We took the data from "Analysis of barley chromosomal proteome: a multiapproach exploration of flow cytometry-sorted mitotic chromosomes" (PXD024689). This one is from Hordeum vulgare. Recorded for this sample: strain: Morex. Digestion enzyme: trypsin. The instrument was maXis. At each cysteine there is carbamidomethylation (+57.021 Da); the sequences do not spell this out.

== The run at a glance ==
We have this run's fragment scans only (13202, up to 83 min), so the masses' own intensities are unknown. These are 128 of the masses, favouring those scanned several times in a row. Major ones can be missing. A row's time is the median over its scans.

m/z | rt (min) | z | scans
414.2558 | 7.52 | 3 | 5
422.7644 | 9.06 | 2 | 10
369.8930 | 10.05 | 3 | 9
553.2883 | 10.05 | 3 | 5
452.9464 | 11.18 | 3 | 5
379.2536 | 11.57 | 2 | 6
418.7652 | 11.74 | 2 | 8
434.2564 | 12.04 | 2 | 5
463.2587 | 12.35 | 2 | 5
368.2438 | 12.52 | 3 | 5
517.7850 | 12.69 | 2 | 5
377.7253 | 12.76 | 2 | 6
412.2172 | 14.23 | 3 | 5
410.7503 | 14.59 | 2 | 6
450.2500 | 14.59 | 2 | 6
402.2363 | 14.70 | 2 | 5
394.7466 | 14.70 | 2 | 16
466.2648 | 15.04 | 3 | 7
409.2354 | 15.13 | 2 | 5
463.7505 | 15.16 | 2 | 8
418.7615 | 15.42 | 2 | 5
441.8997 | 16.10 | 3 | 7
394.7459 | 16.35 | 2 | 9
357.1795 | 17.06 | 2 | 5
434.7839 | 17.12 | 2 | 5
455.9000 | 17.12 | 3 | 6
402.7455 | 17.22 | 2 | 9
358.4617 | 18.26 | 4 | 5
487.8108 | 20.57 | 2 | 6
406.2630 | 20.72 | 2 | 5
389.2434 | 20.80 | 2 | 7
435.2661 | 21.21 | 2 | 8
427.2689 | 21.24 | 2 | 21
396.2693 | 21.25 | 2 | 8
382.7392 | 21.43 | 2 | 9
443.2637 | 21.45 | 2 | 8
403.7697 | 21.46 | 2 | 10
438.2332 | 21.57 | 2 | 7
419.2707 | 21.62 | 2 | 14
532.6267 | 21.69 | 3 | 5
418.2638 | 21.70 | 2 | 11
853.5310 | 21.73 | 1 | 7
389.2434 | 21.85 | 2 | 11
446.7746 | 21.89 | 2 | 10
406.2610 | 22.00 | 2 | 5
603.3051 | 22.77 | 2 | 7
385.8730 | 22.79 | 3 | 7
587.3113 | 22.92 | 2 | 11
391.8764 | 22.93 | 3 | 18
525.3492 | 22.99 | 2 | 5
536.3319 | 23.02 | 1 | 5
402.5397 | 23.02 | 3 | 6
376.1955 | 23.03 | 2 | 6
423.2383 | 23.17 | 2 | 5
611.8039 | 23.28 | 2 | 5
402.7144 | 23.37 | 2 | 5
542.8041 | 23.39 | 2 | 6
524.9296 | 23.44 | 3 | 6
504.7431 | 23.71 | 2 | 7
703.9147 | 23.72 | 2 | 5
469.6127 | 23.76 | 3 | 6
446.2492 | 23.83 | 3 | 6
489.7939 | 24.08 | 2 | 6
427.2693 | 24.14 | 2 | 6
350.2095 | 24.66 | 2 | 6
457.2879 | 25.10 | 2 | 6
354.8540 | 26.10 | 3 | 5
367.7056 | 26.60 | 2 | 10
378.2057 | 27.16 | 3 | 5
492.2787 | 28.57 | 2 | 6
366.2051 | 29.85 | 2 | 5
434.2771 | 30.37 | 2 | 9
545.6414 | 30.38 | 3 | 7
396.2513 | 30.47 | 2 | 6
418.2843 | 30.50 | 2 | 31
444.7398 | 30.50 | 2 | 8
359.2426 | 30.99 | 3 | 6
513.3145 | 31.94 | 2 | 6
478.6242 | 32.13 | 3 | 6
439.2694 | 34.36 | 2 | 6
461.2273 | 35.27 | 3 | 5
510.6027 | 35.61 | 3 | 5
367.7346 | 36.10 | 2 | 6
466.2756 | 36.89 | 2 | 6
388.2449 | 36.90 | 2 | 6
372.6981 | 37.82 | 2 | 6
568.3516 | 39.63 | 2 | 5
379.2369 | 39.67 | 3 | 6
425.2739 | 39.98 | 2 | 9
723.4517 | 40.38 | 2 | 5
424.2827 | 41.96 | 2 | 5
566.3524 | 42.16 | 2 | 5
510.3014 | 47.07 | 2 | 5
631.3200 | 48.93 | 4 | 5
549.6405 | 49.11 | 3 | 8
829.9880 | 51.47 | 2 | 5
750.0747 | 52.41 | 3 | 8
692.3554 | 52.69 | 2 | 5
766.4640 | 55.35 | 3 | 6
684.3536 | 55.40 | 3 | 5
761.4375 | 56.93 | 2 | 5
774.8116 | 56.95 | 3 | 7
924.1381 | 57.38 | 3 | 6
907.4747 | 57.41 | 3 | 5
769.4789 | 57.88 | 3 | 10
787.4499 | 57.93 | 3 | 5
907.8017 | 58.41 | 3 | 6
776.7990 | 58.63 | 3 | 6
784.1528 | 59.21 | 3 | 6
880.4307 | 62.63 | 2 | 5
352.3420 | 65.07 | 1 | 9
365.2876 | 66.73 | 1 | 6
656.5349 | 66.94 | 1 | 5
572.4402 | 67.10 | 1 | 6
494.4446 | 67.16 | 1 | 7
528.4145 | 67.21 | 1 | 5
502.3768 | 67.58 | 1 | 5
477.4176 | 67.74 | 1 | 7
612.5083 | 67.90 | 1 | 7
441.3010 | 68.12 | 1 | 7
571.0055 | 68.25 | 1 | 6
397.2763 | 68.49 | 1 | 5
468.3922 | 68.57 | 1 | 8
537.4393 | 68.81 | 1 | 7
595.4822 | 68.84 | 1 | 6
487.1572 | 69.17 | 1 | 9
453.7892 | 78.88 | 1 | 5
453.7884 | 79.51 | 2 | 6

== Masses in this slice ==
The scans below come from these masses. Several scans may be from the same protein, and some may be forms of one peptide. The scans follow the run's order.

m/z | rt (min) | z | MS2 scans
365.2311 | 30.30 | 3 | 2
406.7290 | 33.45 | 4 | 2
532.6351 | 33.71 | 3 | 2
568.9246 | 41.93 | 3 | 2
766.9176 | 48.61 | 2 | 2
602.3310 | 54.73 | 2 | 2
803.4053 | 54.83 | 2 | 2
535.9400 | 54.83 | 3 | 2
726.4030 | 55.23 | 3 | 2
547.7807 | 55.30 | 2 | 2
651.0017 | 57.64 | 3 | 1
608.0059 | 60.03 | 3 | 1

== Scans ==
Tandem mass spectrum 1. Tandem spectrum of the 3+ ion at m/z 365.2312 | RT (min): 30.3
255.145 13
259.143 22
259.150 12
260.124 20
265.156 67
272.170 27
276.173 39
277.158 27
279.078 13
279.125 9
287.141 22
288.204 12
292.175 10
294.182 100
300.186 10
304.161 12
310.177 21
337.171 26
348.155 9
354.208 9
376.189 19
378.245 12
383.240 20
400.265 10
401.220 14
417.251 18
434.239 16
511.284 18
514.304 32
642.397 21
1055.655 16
Best match: LAGPILLSGRP (55%)
Marked peaks:
255.145 13 y2-NH3
259.143 22 ?
259.150 12 ?
260.124 20 ?
265.156 67 y5 2+
272.170 27 y2
276.173 39 ?
277.158 27 ?
279.078 13 ?
279.125 9 ?
287.141 22 ?
288.204 12 ?
292.175 10 ?
294.182 100 ?
300.186 10 ?
304.161 12 ?
310.177 21 ?
337.171 26 ?
348.155 9 ?
354.208 9 ?
376.189 19 ?
378.245 12 y7 2+
383.240 20 ?
400.265 10 ?
401.220 14 ?
417.251 18 ?
434.239 16 ?
511.284 18 ?
514.304 32 ?
642.397 21 y6
1055.655 16 ?

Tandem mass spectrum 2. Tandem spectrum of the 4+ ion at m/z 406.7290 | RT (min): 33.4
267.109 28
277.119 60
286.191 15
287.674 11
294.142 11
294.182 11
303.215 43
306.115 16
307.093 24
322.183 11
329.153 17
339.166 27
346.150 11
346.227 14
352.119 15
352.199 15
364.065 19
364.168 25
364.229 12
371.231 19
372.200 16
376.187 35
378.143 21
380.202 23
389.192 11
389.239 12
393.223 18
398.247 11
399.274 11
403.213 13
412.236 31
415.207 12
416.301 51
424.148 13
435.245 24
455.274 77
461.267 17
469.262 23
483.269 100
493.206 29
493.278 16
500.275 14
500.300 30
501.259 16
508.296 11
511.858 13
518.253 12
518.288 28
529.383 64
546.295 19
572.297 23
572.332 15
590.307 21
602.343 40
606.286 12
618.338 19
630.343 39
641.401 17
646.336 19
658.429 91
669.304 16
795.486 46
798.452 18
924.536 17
Best match: VFEINPEHEIIKR (99%)
Marked peaks:
267.109 28 ?
277.119 60 ?
286.191 15 y2-NH3
287.674 11 ?
294.142 11 ?
294.182 11 ?
303.215 43 y2
306.115 16 ?
307.093 24 ?
322.183 11 ?
329.153 17 ?
339.166 27 ?
346.150 11 ?
346.227 14 ?
352.119 15 ?
352.199 15 ?
364.065 19 ?
364.168 25 ?
364.229 12 ?
371.231 19 ?
372.200 16 ?
376.187 35 b3
378.143 21 ?
380.202 23 ?
389.192 11 ?
389.239 12 y6-H2O 2+
393.223 18 ?
398.247 11 y6 2+
399.274 11 y3-NH3
403.213 13 ?
412.236 31 ?
415.207 12 ?
416.301 51 y3
424.148 13 ?
435.245 24 ?
455.274 77 ?
461.267 17 ?
469.262 23 ?
483.269 100 ?
493.206 29 internal PEHE
493.278 16 internal HEII
500.275 14 ?
500.300 30 ?
501.259 16 ?
508.296 11 ?
511.858 13 ?
518.253 12 ?
518.288 28 ?
529.383 64 y4
546.295 19 ?
572.297 23 ?
572.332 15 ?
590.307 21 ?
602.343 40 ?
606.286 12 internal PEHEI
618.338 19 ?
630.343 39 ?
641.401 17 y5-NH3
646.336 19 ?
658.429 91 y5
669.304 16 ?
795.486 46 y6
798.452 18 ?
924.536 17 y7

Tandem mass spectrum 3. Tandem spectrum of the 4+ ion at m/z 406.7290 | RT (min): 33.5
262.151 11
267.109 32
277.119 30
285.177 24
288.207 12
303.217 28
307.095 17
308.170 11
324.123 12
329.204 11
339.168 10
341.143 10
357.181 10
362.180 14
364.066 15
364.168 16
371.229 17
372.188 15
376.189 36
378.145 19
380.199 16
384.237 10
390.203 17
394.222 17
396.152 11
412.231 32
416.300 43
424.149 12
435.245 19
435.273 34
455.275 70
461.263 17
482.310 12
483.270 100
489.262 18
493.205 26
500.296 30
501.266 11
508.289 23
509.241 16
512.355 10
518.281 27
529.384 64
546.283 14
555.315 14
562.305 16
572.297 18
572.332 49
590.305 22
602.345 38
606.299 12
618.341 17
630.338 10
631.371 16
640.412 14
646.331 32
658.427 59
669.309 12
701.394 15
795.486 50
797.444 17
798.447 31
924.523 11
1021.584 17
Same precursor as scan 2 and at about the same time. Shared peaks include that scan's b3, y2, y3, y4, y5, y6 and y7.
Best match: VFEINPEHEIIKR (99%)
Marked peaks:
262.151 11 ?
267.109 32 ?
277.119 30 ?
285.177 24 ?
288.207 12 ?
303.217 28 y2
307.095 17 ?
308.170 11 ?
324.123 12 ?
329.204 11 ?
339.168 10 ?
341.143 10 ?
357.181 10 ?
362.180 14 ?
364.066 15 ?
364.168 16 ?
371.229 17 ?
372.188 15 ?
376.189 36 b3
378.145 19 internal EHE-H2O
380.199 16 ?
384.237 10 ?
390.203 17 internal FEI
394.222 17 ?
396.152 11 internal EHE
412.231 32 ?
416.300 43 y3
424.149 12 ?
435.245 19 ?
435.273 34 ?
455.275 70 ?
461.263 17 ?
482.310 12 ?
483.270 100 ?
489.262 18 ?
493.205 26 internal PEHE
500.296 30 ?
501.266 11 ?
508.289 23 ?
509.241 16 internal EHEI
512.355 10 y4-NH3
518.281 27 ?
529.384 64 y4
546.283 14 ?
555.315 14 ?
562.305 16 ?
572.297 18 ?
572.332 49 ?
590.305 22 ?
602.345 38 ?
606.299 12 ?
618.341 17 ?
630.338 10 ?
631.371 16 ?
640.412 14 y5-H2O
646.331 32 ?
658.427 59 y5
669.309 12 ?
701.394 15 ?
795.486 50 y6
797.444 17 ?
798.447 31 ?
924.523 11 y7
1021.584 17 y8

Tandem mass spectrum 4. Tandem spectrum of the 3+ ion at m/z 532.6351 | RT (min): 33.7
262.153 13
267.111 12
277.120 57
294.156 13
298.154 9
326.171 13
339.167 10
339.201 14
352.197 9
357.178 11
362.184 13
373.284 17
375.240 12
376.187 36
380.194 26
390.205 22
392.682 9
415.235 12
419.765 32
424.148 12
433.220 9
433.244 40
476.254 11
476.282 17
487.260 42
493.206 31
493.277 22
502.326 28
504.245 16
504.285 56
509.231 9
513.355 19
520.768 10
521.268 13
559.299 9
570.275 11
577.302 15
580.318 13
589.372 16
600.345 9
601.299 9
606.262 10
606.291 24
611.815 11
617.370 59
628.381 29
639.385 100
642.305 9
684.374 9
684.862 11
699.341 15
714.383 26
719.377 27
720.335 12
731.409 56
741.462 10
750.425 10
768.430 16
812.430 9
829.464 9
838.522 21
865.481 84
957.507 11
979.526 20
Best match: KVFEINPEHEIIK (99%)
Marked peaks:
262.153 13 ?
267.111 12 internal EH
277.120 57 internal FE
294.156 13 ?
298.154 9 ?
326.171 13 ?
339.167 10 internal EIN-H2O
339.201 14 ?
352.197 9 ?
357.178 11 internal EIN
362.184 13 internal HEI-H2O
373.284 17 y3
375.240 12 b3
376.187 36 internal VFE
380.194 26 internal HEI
390.205 22 internal FEI
392.682 9 ?
415.235 12 ?
419.765 32 ?
424.148 12 ?
433.220 9 ?
433.244 40 y7 2+
476.254 11 ?
476.282 17 ?
487.260 42 b4-NH3
493.206 31 internal PEHE
493.277 22 internal HEII
502.326 28 y4
504.245 16 internal FEIN
504.285 56 b4
509.231 9 ?
513.355 19 ?
520.768 10 ?
521.268 13 ?
559.299 9 ?
570.275 11 ?
577.302 15 ?
580.318 13 ?
589.372 16 a5
600.345 9 b5-NH3
601.299 9 ?
606.262 10 ?
606.291 24 internal PEHEI
611.815 11 ?
617.370 59 b5
628.381 29 ?
639.385 100 y5
642.305 9 ?
684.374 9 ?
684.862 11 y11 2+
699.341 15 ?
714.383 26 b6-NH3
719.377 27 internal PEHEII
720.335 12 ?
731.409 56 b6
741.462 10 ?
750.425 10 y6-H2O
768.430 16 y6
812.430 9 ?
829.464 9 ?
838.522 21 ?
865.481 84 y7
957.507 11 b8
979.526 20 y8

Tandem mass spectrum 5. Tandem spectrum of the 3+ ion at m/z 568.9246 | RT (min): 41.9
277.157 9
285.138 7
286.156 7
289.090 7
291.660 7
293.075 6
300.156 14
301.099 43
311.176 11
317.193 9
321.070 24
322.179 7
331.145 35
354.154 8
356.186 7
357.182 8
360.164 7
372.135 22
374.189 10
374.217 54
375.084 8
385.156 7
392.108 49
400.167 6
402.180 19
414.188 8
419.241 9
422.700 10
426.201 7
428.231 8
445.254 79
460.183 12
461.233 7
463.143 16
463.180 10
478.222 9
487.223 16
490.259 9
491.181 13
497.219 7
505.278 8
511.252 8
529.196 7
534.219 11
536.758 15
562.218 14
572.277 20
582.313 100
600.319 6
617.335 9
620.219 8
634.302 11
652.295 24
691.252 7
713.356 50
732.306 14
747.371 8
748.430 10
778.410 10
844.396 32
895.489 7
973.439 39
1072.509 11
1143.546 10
Best match: GLACCAVEMMHAGAAR (99%)
Marked peaks:
277.157 9 ?
285.138 7 ?
286.156 7 ?
289.090 7 ?
291.660 7 y6 2+
293.075 6 internal CC-CO
300.156 14 internal AVE
301.099 43 ?
311.176 11 ?
317.193 9 y3
321.070 24 internal CC
322.179 7 ?
331.145 35 internal CAV
354.154 8 ?
356.186 7 ?
357.182 8 y7 2+
360.164 7 ?
372.135 22 ?
374.189 10 a4
374.217 54 y4
375.084 8 ?
385.156 7 ?
392.108 49 internal ACC
400.167 6 ?
402.180 19 b4
414.188 8 y8-NH3 2+
419.241 9 ?
422.700 10 y8 2+
426.201 7 ?
428.231 8 y5-NH3
445.254 79 y5
460.183 12 ?
461.233 7 ?
463.143 16 internal ACCA
463.180 10 ?
478.222 9 y9-H2O 2+
487.223 16 y9 2+
490.259 9 ?
491.181 13 internal CCAV
497.219 7 ?
505.278 8 ?
511.252 8 ?
529.196 7 internal EMMH
534.219 11 a5
536.758 15 y10 2+
562.218 14 b5
572.277 20 y11 2+
582.313 100 y6
600.319 6 ?
617.335 9 ?
620.219 8 ?
634.302 11 ?
652.295 24 y12 2+
691.252 7 ?
713.356 50 y7
732.306 14 ?
747.371 8 ?
748.430 10 ?
778.410 10 ?
844.396 32 y8
895.489 7 ?
973.439 39 y9
1072.509 11 y10
1143.546 10 y11

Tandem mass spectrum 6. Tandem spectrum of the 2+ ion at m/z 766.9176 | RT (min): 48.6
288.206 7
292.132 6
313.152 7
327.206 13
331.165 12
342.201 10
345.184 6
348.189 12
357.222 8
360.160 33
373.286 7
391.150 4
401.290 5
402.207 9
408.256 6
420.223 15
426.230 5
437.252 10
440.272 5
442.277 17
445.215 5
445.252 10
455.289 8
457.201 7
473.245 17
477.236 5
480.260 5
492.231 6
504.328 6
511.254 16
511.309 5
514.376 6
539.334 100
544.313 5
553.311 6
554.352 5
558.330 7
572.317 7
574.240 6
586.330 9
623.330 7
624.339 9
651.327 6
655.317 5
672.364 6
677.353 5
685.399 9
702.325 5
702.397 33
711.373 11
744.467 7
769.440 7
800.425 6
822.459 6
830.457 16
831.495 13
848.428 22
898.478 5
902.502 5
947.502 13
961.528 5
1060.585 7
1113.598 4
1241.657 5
Best match: LMDLIVHSLYSNK (99%)
Marked peaks:
288.206 7 ?
292.132 6 ?
313.152 7 ?
327.206 13 ?
331.165 12 y3-NH3
342.201 10 ?
345.184 6 ?
348.189 12 y3
357.222 8 ?
360.160 33 b3
373.286 7 ?
391.150 4 ?
401.290 5 ?
402.207 9 ?
408.256 6 ?
420.223 15 ?
426.230 5 ?
437.252 10 internal IVHS
440.272 5 ?
442.277 17 ?
445.215 5 ?
445.252 10 a4
455.289 8 ?
457.201 7 ?
473.245 17 b4
477.236 5 ?
480.260 5 ?
492.231 6 ?
504.328 6 ?
511.254 16 y4
511.309 5 ?
514.376 6 ?
539.334 100 ?
544.313 5 ?
553.311 6 ?
554.352 5 ?
558.330 7 ?
572.317 7 ?
574.240 6 ?
586.330 9 b5
623.330 7 ?
624.339 9 y5
651.327 6 ?
655.317 5 ?
672.364 6 ?
677.353 5 ?
685.399 9 b6
702.325 5 ?
702.397 33 ?
711.373 11 y6
744.467 7 ?
769.440 7 ?
800.425 6 ?
822.459 6 b7
830.457 16 ?
831.495 13 ?
848.428 22 y7
898.478 5 ?
902.502 5 ?
947.502 13 y8
961.528 5 ?
1060.585 7 y9
1113.598 4 ?
1241.657 5 ?

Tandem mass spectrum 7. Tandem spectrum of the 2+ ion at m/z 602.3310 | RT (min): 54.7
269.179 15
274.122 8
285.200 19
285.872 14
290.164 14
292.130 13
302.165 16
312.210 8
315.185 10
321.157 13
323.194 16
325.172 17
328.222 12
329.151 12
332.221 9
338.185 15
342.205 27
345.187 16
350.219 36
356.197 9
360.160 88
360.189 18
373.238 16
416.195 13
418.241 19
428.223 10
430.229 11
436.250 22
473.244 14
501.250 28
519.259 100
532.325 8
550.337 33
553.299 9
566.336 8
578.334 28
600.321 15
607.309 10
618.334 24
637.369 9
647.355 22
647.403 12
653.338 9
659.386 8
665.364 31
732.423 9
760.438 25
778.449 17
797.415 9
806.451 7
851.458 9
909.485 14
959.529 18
Relative to scan 6, the neutral mass is about 329.17 Da lighter. The peaks in common include scan 6's b3 and b4. Moved by the same mass: that scan's y7 to 519.259 (y4 here), y8 to 618.334 (y5 here).
Best match: LMDLIVHSLY (99%)
Marked peaks:
269.179 15 ?
274.122 8 ?
285.200 19 ?
285.872 14 ?
290.164 14 ?
292.130 13 ?
302.165 16 ?
312.210 8 ?
315.185 10 ?
321.157 13 ?
323.194 16 ?
325.172 17 ?
328.222 12 ?
329.151 12 ?
332.221 9 ?
338.185 15 internal HSL
342.205 27 internal DLI
345.187 16 ?
350.219 36 internal IVH
356.197 9 ?
360.160 88 b3
360.189 18 ?
373.238 16 ?
416.195 13 ?
418.241 19 ?
428.223 10 ?
430.229 11 ?
436.250 22 ?
473.244 14 b4
501.250 28 y4-H2O
519.259 100 y4
532.325 8 ?
550.337 33 ?
553.299 9 ?
566.336 8 ?
578.334 28 ?
600.321 15 y5-H2O
607.309 10 ?
618.334 24 y5
637.369 9 ?
647.355 22 ?
647.403 12 ?
653.338 9 ?
659.386 8 ?
665.364 31 ?
732.423 9 ?
760.438 25 ?
778.449 17 ?
797.415 9 ?
806.451 7 ?
851.458 9 ?
909.485 14 b8
959.529 18 y8

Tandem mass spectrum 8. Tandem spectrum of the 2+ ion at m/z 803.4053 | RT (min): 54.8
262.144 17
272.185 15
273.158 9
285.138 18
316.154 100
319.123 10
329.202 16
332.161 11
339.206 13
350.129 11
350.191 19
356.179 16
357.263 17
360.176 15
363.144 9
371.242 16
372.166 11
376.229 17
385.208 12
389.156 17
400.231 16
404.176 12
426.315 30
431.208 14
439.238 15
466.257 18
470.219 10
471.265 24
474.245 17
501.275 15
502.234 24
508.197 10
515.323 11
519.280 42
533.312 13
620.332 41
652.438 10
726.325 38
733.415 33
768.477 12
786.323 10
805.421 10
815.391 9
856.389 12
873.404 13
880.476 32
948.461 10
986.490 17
Best match: SLDWSHFLTGSLDK (99%)
Marked peaks:
262.144 17 y2
272.185 15 ?
273.158 9 ?
285.138 18 internal HF
316.154 100 b3
319.123 10 ?
329.202 16 ?
332.161 11 ?
339.206 13 ?
350.129 11 ?
350.191 19 ?
356.179 16 ?
357.263 17 ?
360.176 15 ?
363.144 9 ?
371.242 16 ?
372.166 11 ?
376.229 17 ?
385.208 12 ?
389.156 17 ?
400.231 16 ?
404.176 12 ?
426.315 30 ?
431.208 14 ?
439.238 15 ?
466.257 18 ?
470.219 10 ?
471.265 24 ?
474.245 17 ?
501.275 15 y5-H2O
502.234 24 b4
508.197 10 ?
515.323 11 ?
519.280 42 y5
533.312 13 ?
620.332 41 y6
652.438 10 ?
726.325 38 b6
733.415 33 y7
768.477 12 ?
786.323 10 ?
805.421 10 ?
815.391 9 ?
856.389 12 ?
873.404 13 b7
880.476 32 y8
948.461 10 ?
986.490 17 b8

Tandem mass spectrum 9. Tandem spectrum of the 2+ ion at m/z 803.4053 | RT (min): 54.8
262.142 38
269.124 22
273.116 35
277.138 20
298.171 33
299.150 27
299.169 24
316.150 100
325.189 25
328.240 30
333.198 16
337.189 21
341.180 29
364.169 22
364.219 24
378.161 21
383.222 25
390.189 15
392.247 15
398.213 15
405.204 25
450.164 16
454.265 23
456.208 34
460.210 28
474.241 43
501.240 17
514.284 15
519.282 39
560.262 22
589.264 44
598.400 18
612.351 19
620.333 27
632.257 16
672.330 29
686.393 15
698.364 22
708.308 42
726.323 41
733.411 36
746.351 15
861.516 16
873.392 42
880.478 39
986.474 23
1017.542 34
Same precursor as scan 8 and at about the same time. The peaks in common include that scan's b6, b7, b8, y2, y5, y6, y7 and y8.
Best match: SLDWSHFLTGSLDK (99%)
Marked peaks:
262.142 38 y2
269.124 22 ?
273.116 35 ?
277.138 20 ?
298.171 33 ?
299.150 27 ?
299.169 24 ?
316.150 100 b3
325.189 25 ?
328.240 30 ?
333.198 16 ?
337.189 21 ?
341.180 29 ?
364.169 22 ?
364.219 24 ?
378.161 21 ?
383.222 25 ?
390.189 15 ?
392.247 15 ?
398.213 15 ?
405.204 25 ?
450.164 16 ?
454.265 23 ?
456.208 34 ?
460.210 28 ?
474.241 43 ?
501.240 17 ?
514.284 15 ?
519.282 39 y5
560.262 22 ?
589.264 44 b5
598.400 18 ?
612.351 19 ?
620.333 27 y6
632.257 16 ?
672.330 29 ?
686.393 15 ?
698.364 22 ?
708.308 42 b6-H2O
726.323 41 b6
733.411 36 y7
746.351 15 ?
861.516 16 ?
873.392 42 b7
880.478 39 y8
986.474 23 b8
1017.542 34 y9

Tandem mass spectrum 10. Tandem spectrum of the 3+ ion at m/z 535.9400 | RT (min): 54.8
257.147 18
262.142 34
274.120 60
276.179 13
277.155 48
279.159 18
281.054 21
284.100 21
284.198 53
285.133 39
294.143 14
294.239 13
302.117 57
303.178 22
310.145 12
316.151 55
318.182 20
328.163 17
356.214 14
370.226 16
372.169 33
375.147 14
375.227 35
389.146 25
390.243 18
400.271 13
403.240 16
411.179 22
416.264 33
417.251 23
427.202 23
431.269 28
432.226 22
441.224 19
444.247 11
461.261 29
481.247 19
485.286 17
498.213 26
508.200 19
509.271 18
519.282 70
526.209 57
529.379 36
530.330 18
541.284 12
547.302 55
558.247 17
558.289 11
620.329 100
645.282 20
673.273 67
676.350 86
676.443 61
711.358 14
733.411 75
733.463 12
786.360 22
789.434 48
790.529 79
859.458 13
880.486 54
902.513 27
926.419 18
Same neutral mass as scan 8, in a different charge state and at about the same time. The peaks in common include that scan's b3, y2, y5, y6, y7 and y8.
Best match: SLDWSHFLTGSLDK (99%)
Marked peaks:
257.147 18 ?
262.142 34 y2
274.120 60 ?
276.179 13 ?
277.155 48 ?
279.159 18 ?
281.054 21 ?
284.100 21 ?
284.198 53 ?
285.133 39 ?
294.143 14 ?
294.239 13 ?
302.117 57 ?
303.178 22 ?
310.145 12 ?
316.151 55 b3
318.182 20 ?
328.163 17 ?
356.214 14 ?
370.226 16 ?
372.169 33 internal SHF
375.147 14 ?
375.227 35 y3
389.146 25 internal DWS
390.243 18 ?
400.271 13 ?
403.240 16 ?
411.179 22 internal WSH
416.264 33 ?
417.251 23 ?
427.202 23 ?
431.269 28 ?
432.226 22 y8-NH3 2+
441.224 19 ?
444.247 11 y4-H2O
461.261 29 ?
481.247 19 ?
485.286 17 ?
498.213 26 ?
508.200 19 ?
509.271 18 y9 2+
519.282 70 y5
526.209 57 internal DWSH
529.379 36 ?
530.330 18 ?
541.284 12 ?
547.302 55 ?
558.247 17 internal WSHF
558.289 11 ?
620.329 100 y6
645.282 20 ?
673.273 67 ?
676.350 86 ?
676.443 61 ?
711.358 14 ?
733.411 75 y7
733.463 12 ?
786.360 22 ?
789.434 48 ?
790.529 79 ?
859.458 13 ?
880.486 54 y8
902.513 27 ?
926.419 18 ?

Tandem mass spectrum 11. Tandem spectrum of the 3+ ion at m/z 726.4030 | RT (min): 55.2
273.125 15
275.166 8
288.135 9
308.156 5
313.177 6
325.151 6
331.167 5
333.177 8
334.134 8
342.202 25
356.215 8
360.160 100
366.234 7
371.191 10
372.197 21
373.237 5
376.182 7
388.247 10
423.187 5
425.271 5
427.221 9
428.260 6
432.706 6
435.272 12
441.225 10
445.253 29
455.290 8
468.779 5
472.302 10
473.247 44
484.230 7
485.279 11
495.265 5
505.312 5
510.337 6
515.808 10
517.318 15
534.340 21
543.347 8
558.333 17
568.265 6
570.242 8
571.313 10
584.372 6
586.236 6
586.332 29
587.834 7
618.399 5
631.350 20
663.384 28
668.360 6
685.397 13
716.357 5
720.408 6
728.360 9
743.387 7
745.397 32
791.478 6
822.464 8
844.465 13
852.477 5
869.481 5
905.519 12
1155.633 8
Against scan 6, the neutral mass is about 644.37 Da heavier. Shared peaks include scan 6's b3, b4, b5, b6 and b7. Moved by the same mass: that scan's y4 to 1155.633 (y9 here).
Best match: LMDLIVHSLYSNKEVFLR (99%)
Marked peaks:
273.125 15 ?
275.166 8 ?
288.135 9 ?
308.156 5 ?
313.177 6 ?
325.151 6 ?
331.167 5 ?
333.177 8 ?
334.134 8 ?
342.202 25 internal DLI
356.215 8 ?
360.160 100 b3
366.234 7 ?
371.191 10 ?
372.197 21 ?
373.237 5 ?
376.182 7 ?
388.247 10 ?
423.187 5 ?
425.271 5 ?
427.221 9 ?
428.260 6 ?
432.706 6 ?
435.272 12 y3
441.225 10 ?
445.253 29 ?
455.290 8 ?
468.779 5 ?
472.302 10 ?
473.247 44 b4
484.230 7 ?
485.279 11 ?
495.265 5 ?
505.312 5 ?
510.337 6 ?
515.808 10 ?
517.318 15 y4-NH3
534.340 21 y4
543.347 8 ?
558.333 17 a5
568.265 6 ?
570.242 8 ?
571.313 10 ?
584.372 6 ?
586.236 6 ?
586.332 29 b5
587.834 7 ?
618.399 5 ?
631.350 20 ?
663.384 28 y5
668.360 6 ?
685.397 13 b6
716.357 5 ?
720.408 6 parent-H2O 3+
728.360 9 ?
743.387 7 ?
745.397 32 ?
791.478 6 y6
822.464 8 b7
844.465 13 y14-NH3 2+
852.477 5 ?
869.481 5 ?
905.519 12 y7
1155.633 8 y9

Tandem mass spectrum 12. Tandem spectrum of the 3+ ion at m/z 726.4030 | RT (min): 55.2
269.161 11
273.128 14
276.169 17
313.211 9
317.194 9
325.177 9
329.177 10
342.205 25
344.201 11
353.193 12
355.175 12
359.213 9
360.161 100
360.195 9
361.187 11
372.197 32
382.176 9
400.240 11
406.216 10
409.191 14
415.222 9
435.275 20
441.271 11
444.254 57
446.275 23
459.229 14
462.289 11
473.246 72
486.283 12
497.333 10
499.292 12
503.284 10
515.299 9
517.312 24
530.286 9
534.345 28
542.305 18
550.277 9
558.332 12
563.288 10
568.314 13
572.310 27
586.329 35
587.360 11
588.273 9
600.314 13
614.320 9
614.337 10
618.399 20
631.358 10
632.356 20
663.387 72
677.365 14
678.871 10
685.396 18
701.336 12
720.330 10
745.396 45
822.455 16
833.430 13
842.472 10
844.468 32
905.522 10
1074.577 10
Same precursor as scan 11 and at about the same time. Shared peaks include that scan's b4, b5, b6, b7, y3, y4, y5 and y7.
Best match: LMDLIVHSLYSNKEVFLR (99%)
Marked peaks:
269.161 11 ?
273.128 14 ?
276.169 17 ?
313.211 9 ?
317.194 9 ?
325.177 9 ?
329.177 10 ?
342.205 25 internal DLI
344.201 11 ?
353.193 12 ?
355.175 12 ?
359.213 9 ?
360.161 100 b3
360.195 9 ?
361.187 11 ?
372.197 32 ?
382.176 9 ?
400.240 11 ?
406.216 10 ?
409.191 14 ?
415.222 9 ?
435.275 20 y3
441.271 11 internal DLIV
444.254 57 y7-H2O 2+
446.275 23 ?
459.229 14 ?
462.289 11 ?
473.246 72 b4
486.283 12 ?
497.333 10 ?
499.292 12 ?
503.284 10 ?
515.299 9 ?
517.312 24 y4-NH3
530.286 9 ?
534.345 28 y4
542.305 18 ?
550.277 9 ?
558.332 12 a5
563.288 10 ?
568.314 13 b5-H2O
572.310 27 ?
586.329 35 b5
587.360 11 ?
588.273 9 ?
600.314 13 ?
614.320 9 ?
614.337 10 ?
618.399 20 ?
631.358 10 ?
632.356 20 ?
663.387 72 y5
677.365 14 ?
678.871 10 ?
685.396 18 b6
701.336 12 ?
720.330 10 ?
745.396 45 ?
822.455 16 b7
833.430 13 ?
842.472 10 ?
844.468 32 y14-NH3 2+
905.522 10 y7
1074.577 10 ?

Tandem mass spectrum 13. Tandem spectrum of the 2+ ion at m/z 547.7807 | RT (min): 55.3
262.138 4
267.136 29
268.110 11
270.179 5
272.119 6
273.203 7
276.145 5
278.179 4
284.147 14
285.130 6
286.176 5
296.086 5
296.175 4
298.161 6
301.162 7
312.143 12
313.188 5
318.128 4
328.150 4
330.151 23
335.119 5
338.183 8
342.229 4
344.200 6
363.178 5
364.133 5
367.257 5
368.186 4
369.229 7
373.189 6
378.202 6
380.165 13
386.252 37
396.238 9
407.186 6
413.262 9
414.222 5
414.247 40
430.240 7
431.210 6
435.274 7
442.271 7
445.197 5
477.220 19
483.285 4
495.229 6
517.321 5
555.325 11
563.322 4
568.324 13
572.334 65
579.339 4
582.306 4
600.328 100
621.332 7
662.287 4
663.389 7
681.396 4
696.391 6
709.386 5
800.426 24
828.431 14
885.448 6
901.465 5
Best match: RGSIWPMTF (90%)
Marked peaks:
262.138 4 ?
267.136 29 y2
268.110 11 ?
270.179 5 ?
272.119 6 ?
273.203 7 ?
276.145 5 ?
278.179 4 ?
284.147 14 ?
285.130 6 ?
286.176 5 ?
296.086 5 ?
296.175 4 ?
298.161 6 ?
301.162 7 b3
312.143 12 ?
313.188 5 ?
318.128 4 ?
328.150 4 ?
330.151 23 internal PMT
335.119 5 ?
338.183 8 ?
342.229 4 ?
344.200 6 ?
363.178 5 ?
364.133 5 ?
367.257 5 ?
368.186 4 ?
369.229 7 ?
373.189 6 ?
378.202 6 ?
380.165 13 y3-H2O
386.252 37 a4
396.238 9 b4-H2O
407.186 6 ?
413.262 9 ?
414.222 5 ?
414.247 40 b4
430.240 7 ?
431.210 6 ?
435.274 7 ?
442.271 7 ?
445.197 5 ?
477.220 19 y4-H2O
483.285 4 ?
495.229 6 y4
517.321 5 ?
555.325 11 ?
563.322 4 ?
568.324 13 ?
572.334 65 a5
579.339 4 ?
582.306 4 ?
600.328 100 b5
621.332 7 ?
662.287 4 ?
663.389 7 ?
681.396 4 ?
696.391 6 ?
709.386 5 ?
800.426 24 a7
828.431 14 b7
885.448 6 ?
901.465 5 ?

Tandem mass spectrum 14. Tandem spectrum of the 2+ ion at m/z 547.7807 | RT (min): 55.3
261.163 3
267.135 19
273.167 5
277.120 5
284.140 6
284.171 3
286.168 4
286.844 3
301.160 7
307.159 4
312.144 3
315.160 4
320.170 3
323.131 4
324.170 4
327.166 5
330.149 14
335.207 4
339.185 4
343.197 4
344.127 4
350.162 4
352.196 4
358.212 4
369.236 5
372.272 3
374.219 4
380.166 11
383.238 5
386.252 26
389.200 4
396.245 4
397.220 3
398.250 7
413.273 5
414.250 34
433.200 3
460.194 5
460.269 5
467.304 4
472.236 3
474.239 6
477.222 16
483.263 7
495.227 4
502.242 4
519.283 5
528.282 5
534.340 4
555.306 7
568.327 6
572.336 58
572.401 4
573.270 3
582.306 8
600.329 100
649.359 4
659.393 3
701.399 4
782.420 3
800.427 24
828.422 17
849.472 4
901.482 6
The same precursor as scan 13 and at about the same time. Shared peaks include that scan's b3, b4, b5, b7, y2 and y4.
Best match: RGSIWPMTF (90%)
Marked peaks:
261.163 3 ?
267.135 19 y2
273.167 5 a3
277.120 5 ?
284.140 6 b3-NH3
284.171 3 ?
286.168 4 ?
286.844 3 ?
301.160 7 b3
307.159 4 ?
312.144 3 ?
315.160 4 ?
320.170 3 ?
323.131 4 ?
324.170 4 ?
327.166 5 ?
330.149 14 internal PMT
335.207 4 ?
339.185 4 ?
343.197 4 ?
344.127 4 ?
350.162 4 ?
352.196 4 ?
358.212 4 ?
369.236 5 ?
372.272 3 ?
374.219 4 ?
380.166 11 y3-H2O
383.238 5 ?
386.252 26 a4
389.200 4 ?
396.245 4 ?
397.220 3 b4-NH3
398.250 7 ?
413.273 5 ?
414.250 34 b4
433.200 3 ?
460.194 5 ?
460.269 5 ?
467.304 4 ?
472.236 3 ?
474.239 6 ?
477.222 16 y4-H2O
483.263 7 ?
495.227 4 y4
502.242 4 ?
519.283 5 ?
528.282 5 ?
534.340 4 ?
555.306 7 ?
568.327 6 ?
572.336 58 a5
572.401 4 ?
573.270 3 ?
582.306 8 b5-H2O
600.329 100 b5
649.359 4 ?
659.393 3 ?
701.399 4 ?
782.420 3 ?
800.427 24 a7
828.422 17 b7
849.472 4 ?
901.482 6 ?

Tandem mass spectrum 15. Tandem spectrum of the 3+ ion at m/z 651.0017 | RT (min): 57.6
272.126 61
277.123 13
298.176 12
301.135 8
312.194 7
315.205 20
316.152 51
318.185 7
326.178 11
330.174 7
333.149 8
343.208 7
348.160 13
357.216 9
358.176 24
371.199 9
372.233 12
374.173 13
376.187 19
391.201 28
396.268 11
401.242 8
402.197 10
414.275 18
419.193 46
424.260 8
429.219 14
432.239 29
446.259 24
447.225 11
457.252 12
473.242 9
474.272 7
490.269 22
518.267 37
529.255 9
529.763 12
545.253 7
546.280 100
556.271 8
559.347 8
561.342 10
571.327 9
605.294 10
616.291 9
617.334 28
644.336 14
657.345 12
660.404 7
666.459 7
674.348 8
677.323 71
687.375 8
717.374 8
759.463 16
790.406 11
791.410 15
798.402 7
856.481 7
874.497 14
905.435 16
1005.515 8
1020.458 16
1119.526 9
Best match: AAEFVVSKVDDLMNWAR (99%)
Marked peaks:
272.126 61 b3
277.123 13 ?
298.176 12 ?
301.135 8 ?
312.194 7 ?
315.205 20 internal VSK
316.152 51 ?
318.185 7 ?
326.178 11 ?
330.174 7 ?
333.149 8 ?
343.208 7 ?
348.160 13 internal AEF
357.216 9 ?
358.176 24 internal EFV-H2O
371.199 9 ?
372.233 12 ?
374.173 13 ?
376.187 19 internal EFV
391.201 28 a4
396.268 11 ?
401.242 8 ?
402.197 10 ?
414.275 18 internal VVSK
419.193 46 b4
424.260 8 ?
429.219 14 ?
432.239 29 y3
446.259 24 ?
447.225 11 internal AEFV
457.252 12 ?
473.242 9 ?
474.272 7 ?
490.269 22 a5
518.267 37 b5
529.255 9 y4-NH3
529.763 12 ?
545.253 7 internal LMNW
546.280 100 y4
556.271 8 ?
559.347 8 ?
561.342 10 ?
571.327 9 ?
605.294 10 ?
616.291 9 ?
617.334 28 b6
644.336 14 ?
657.345 12 ?
660.404 7 ?
666.459 7 ?
674.348 8 ?
677.323 71 y5
687.375 8 ?
717.374 8 y12 2+
759.463 16 ?
790.406 11 y6
791.410 15 ?
798.402 7 ?
856.481 7 ?
874.497 14 ?
905.435 16 y7
1005.515 8 ?
1020.458 16 y8
1119.526 9 y9
Further peaks fit a co-eluting peptide: SLDLDSIIAEVK, 2+, precursor 651.87. Ions: b3 316.152, y5 559.347, y7 759.463, y8 874.497

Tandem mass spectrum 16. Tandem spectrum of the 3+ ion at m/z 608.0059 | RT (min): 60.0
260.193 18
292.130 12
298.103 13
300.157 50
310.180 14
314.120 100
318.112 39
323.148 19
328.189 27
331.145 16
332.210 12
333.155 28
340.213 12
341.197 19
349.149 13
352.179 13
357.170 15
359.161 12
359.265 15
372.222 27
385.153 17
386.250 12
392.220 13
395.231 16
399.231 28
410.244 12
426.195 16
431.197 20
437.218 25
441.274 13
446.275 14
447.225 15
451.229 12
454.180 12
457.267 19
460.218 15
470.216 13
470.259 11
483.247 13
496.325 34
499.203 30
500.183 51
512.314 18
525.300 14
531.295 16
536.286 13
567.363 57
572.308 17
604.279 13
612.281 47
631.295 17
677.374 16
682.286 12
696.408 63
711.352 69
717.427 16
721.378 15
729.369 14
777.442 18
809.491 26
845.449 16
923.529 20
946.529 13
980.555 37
Best match: QAMADLVLGNLEAHVLK (99%)
Marked peaks:
260.193 18 y2
292.130 12 ?
298.103 13 ?
300.157 50 internal ADL
310.180 14 ?
314.120 100 b3-NH3
318.112 39 internal MAD
323.148 19 ?
328.189 27 internal DLV
331.145 16 b3
332.210 12 ?
333.155 28 ?
340.213 12 ?
341.197 19 ?
349.149 13 ?
352.179 13 ?
357.170 15 ?
359.161 12 ?
359.265 15 y3
372.222 27 ?
385.153 17 b4-NH3
386.250 12 ?
392.220 13 ?
395.231 16 ?
399.231 28 ?
410.244 12 ?
426.195 16 ?
431.197 20 internal MADL
437.218 25 internal EAHV
441.274 13 internal DLVL
446.275 14 ?
447.225 15 ?
451.229 12 internal LEAH
454.180 12 ?
457.267 19 ?
460.218 15 ?
470.216 13 ?
470.259 11 ?
483.247 13 ?
496.325 34 y4
499.203 30 b5-H2O
500.183 51 b5-NH3
512.314 18 ?
525.300 14 ?
531.295 16 ?
536.286 13 ?
567.363 57 y5
572.308 17 ?
604.279 13 ?
612.281 47 b6-H2O
631.295 17 ?
677.374 16 ?
682.286 12 ?
696.408 63 y6
711.352 69 b7-H2O
717.427 16 ?
721.378 15 ?
729.369 14 b7
777.442 18 ?
809.491 26 y7
845.449 16 ?
923.529 20 y8
946.529 13 ?
980.555 37 y9

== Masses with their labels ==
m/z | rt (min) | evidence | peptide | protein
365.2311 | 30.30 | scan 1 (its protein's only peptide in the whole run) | LAGPILLSGRP (uncertain) | Uncharacterized protein (A0A8I6YHR3), if the peptide is right (rests on one peptide)
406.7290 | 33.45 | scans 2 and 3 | VFEINPEHEIIKR | Predicted protein (F2E2M4)
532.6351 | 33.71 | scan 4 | KVFEINPEHEIIK | Predicted protein (F2E2M4)
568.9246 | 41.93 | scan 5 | GLACCAVEMMHAGAAR | Predicted protein (F2CXX6)
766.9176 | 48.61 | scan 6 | LMDLIVHSLYSNK | Predicted protein (F2E2M4)
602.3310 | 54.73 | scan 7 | LMDLIVHSLY | Predicted protein (F2E2M4)
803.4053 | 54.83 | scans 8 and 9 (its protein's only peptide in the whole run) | SLDWSHFLTGSLDK | Eukaryotic translation initiation factor 3 subunit I (F2CRB4) (rests on one peptide)
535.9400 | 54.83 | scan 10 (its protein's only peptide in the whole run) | SLDWSHFLTGSLDK | Eukaryotic translation initiation factor 3 subunit I (F2CRB4) (rests on one peptide)
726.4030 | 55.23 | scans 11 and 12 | LMDLIVHSLYSNKEVFLR | Predicted protein (F2E2M4)
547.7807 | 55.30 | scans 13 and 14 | RGSIWPMTF | Predicted protein (F2CXX6)
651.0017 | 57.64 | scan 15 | AAEFVVSKVDDLMNWAR | Predicted protein (F2CXX6)
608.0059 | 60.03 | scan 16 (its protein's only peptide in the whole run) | QAMADLVLGNLEAHVLK | Predicted protein (F2CPN8) (rests on one peptide)

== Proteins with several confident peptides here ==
- Scans 2, 3, 4, 6, 7, 11 and 12: 5 peptides of Predicted protein (LOC123399692, F2E2M4). These scans cover residues 120-137 and 708-721 of its 814 residues.
- Scans 5, 13, 14 and 15: 3 peptides of Predicted protein (LOC123444298, F2CXX6). These scans cover residues 47-88 of its 201 residues.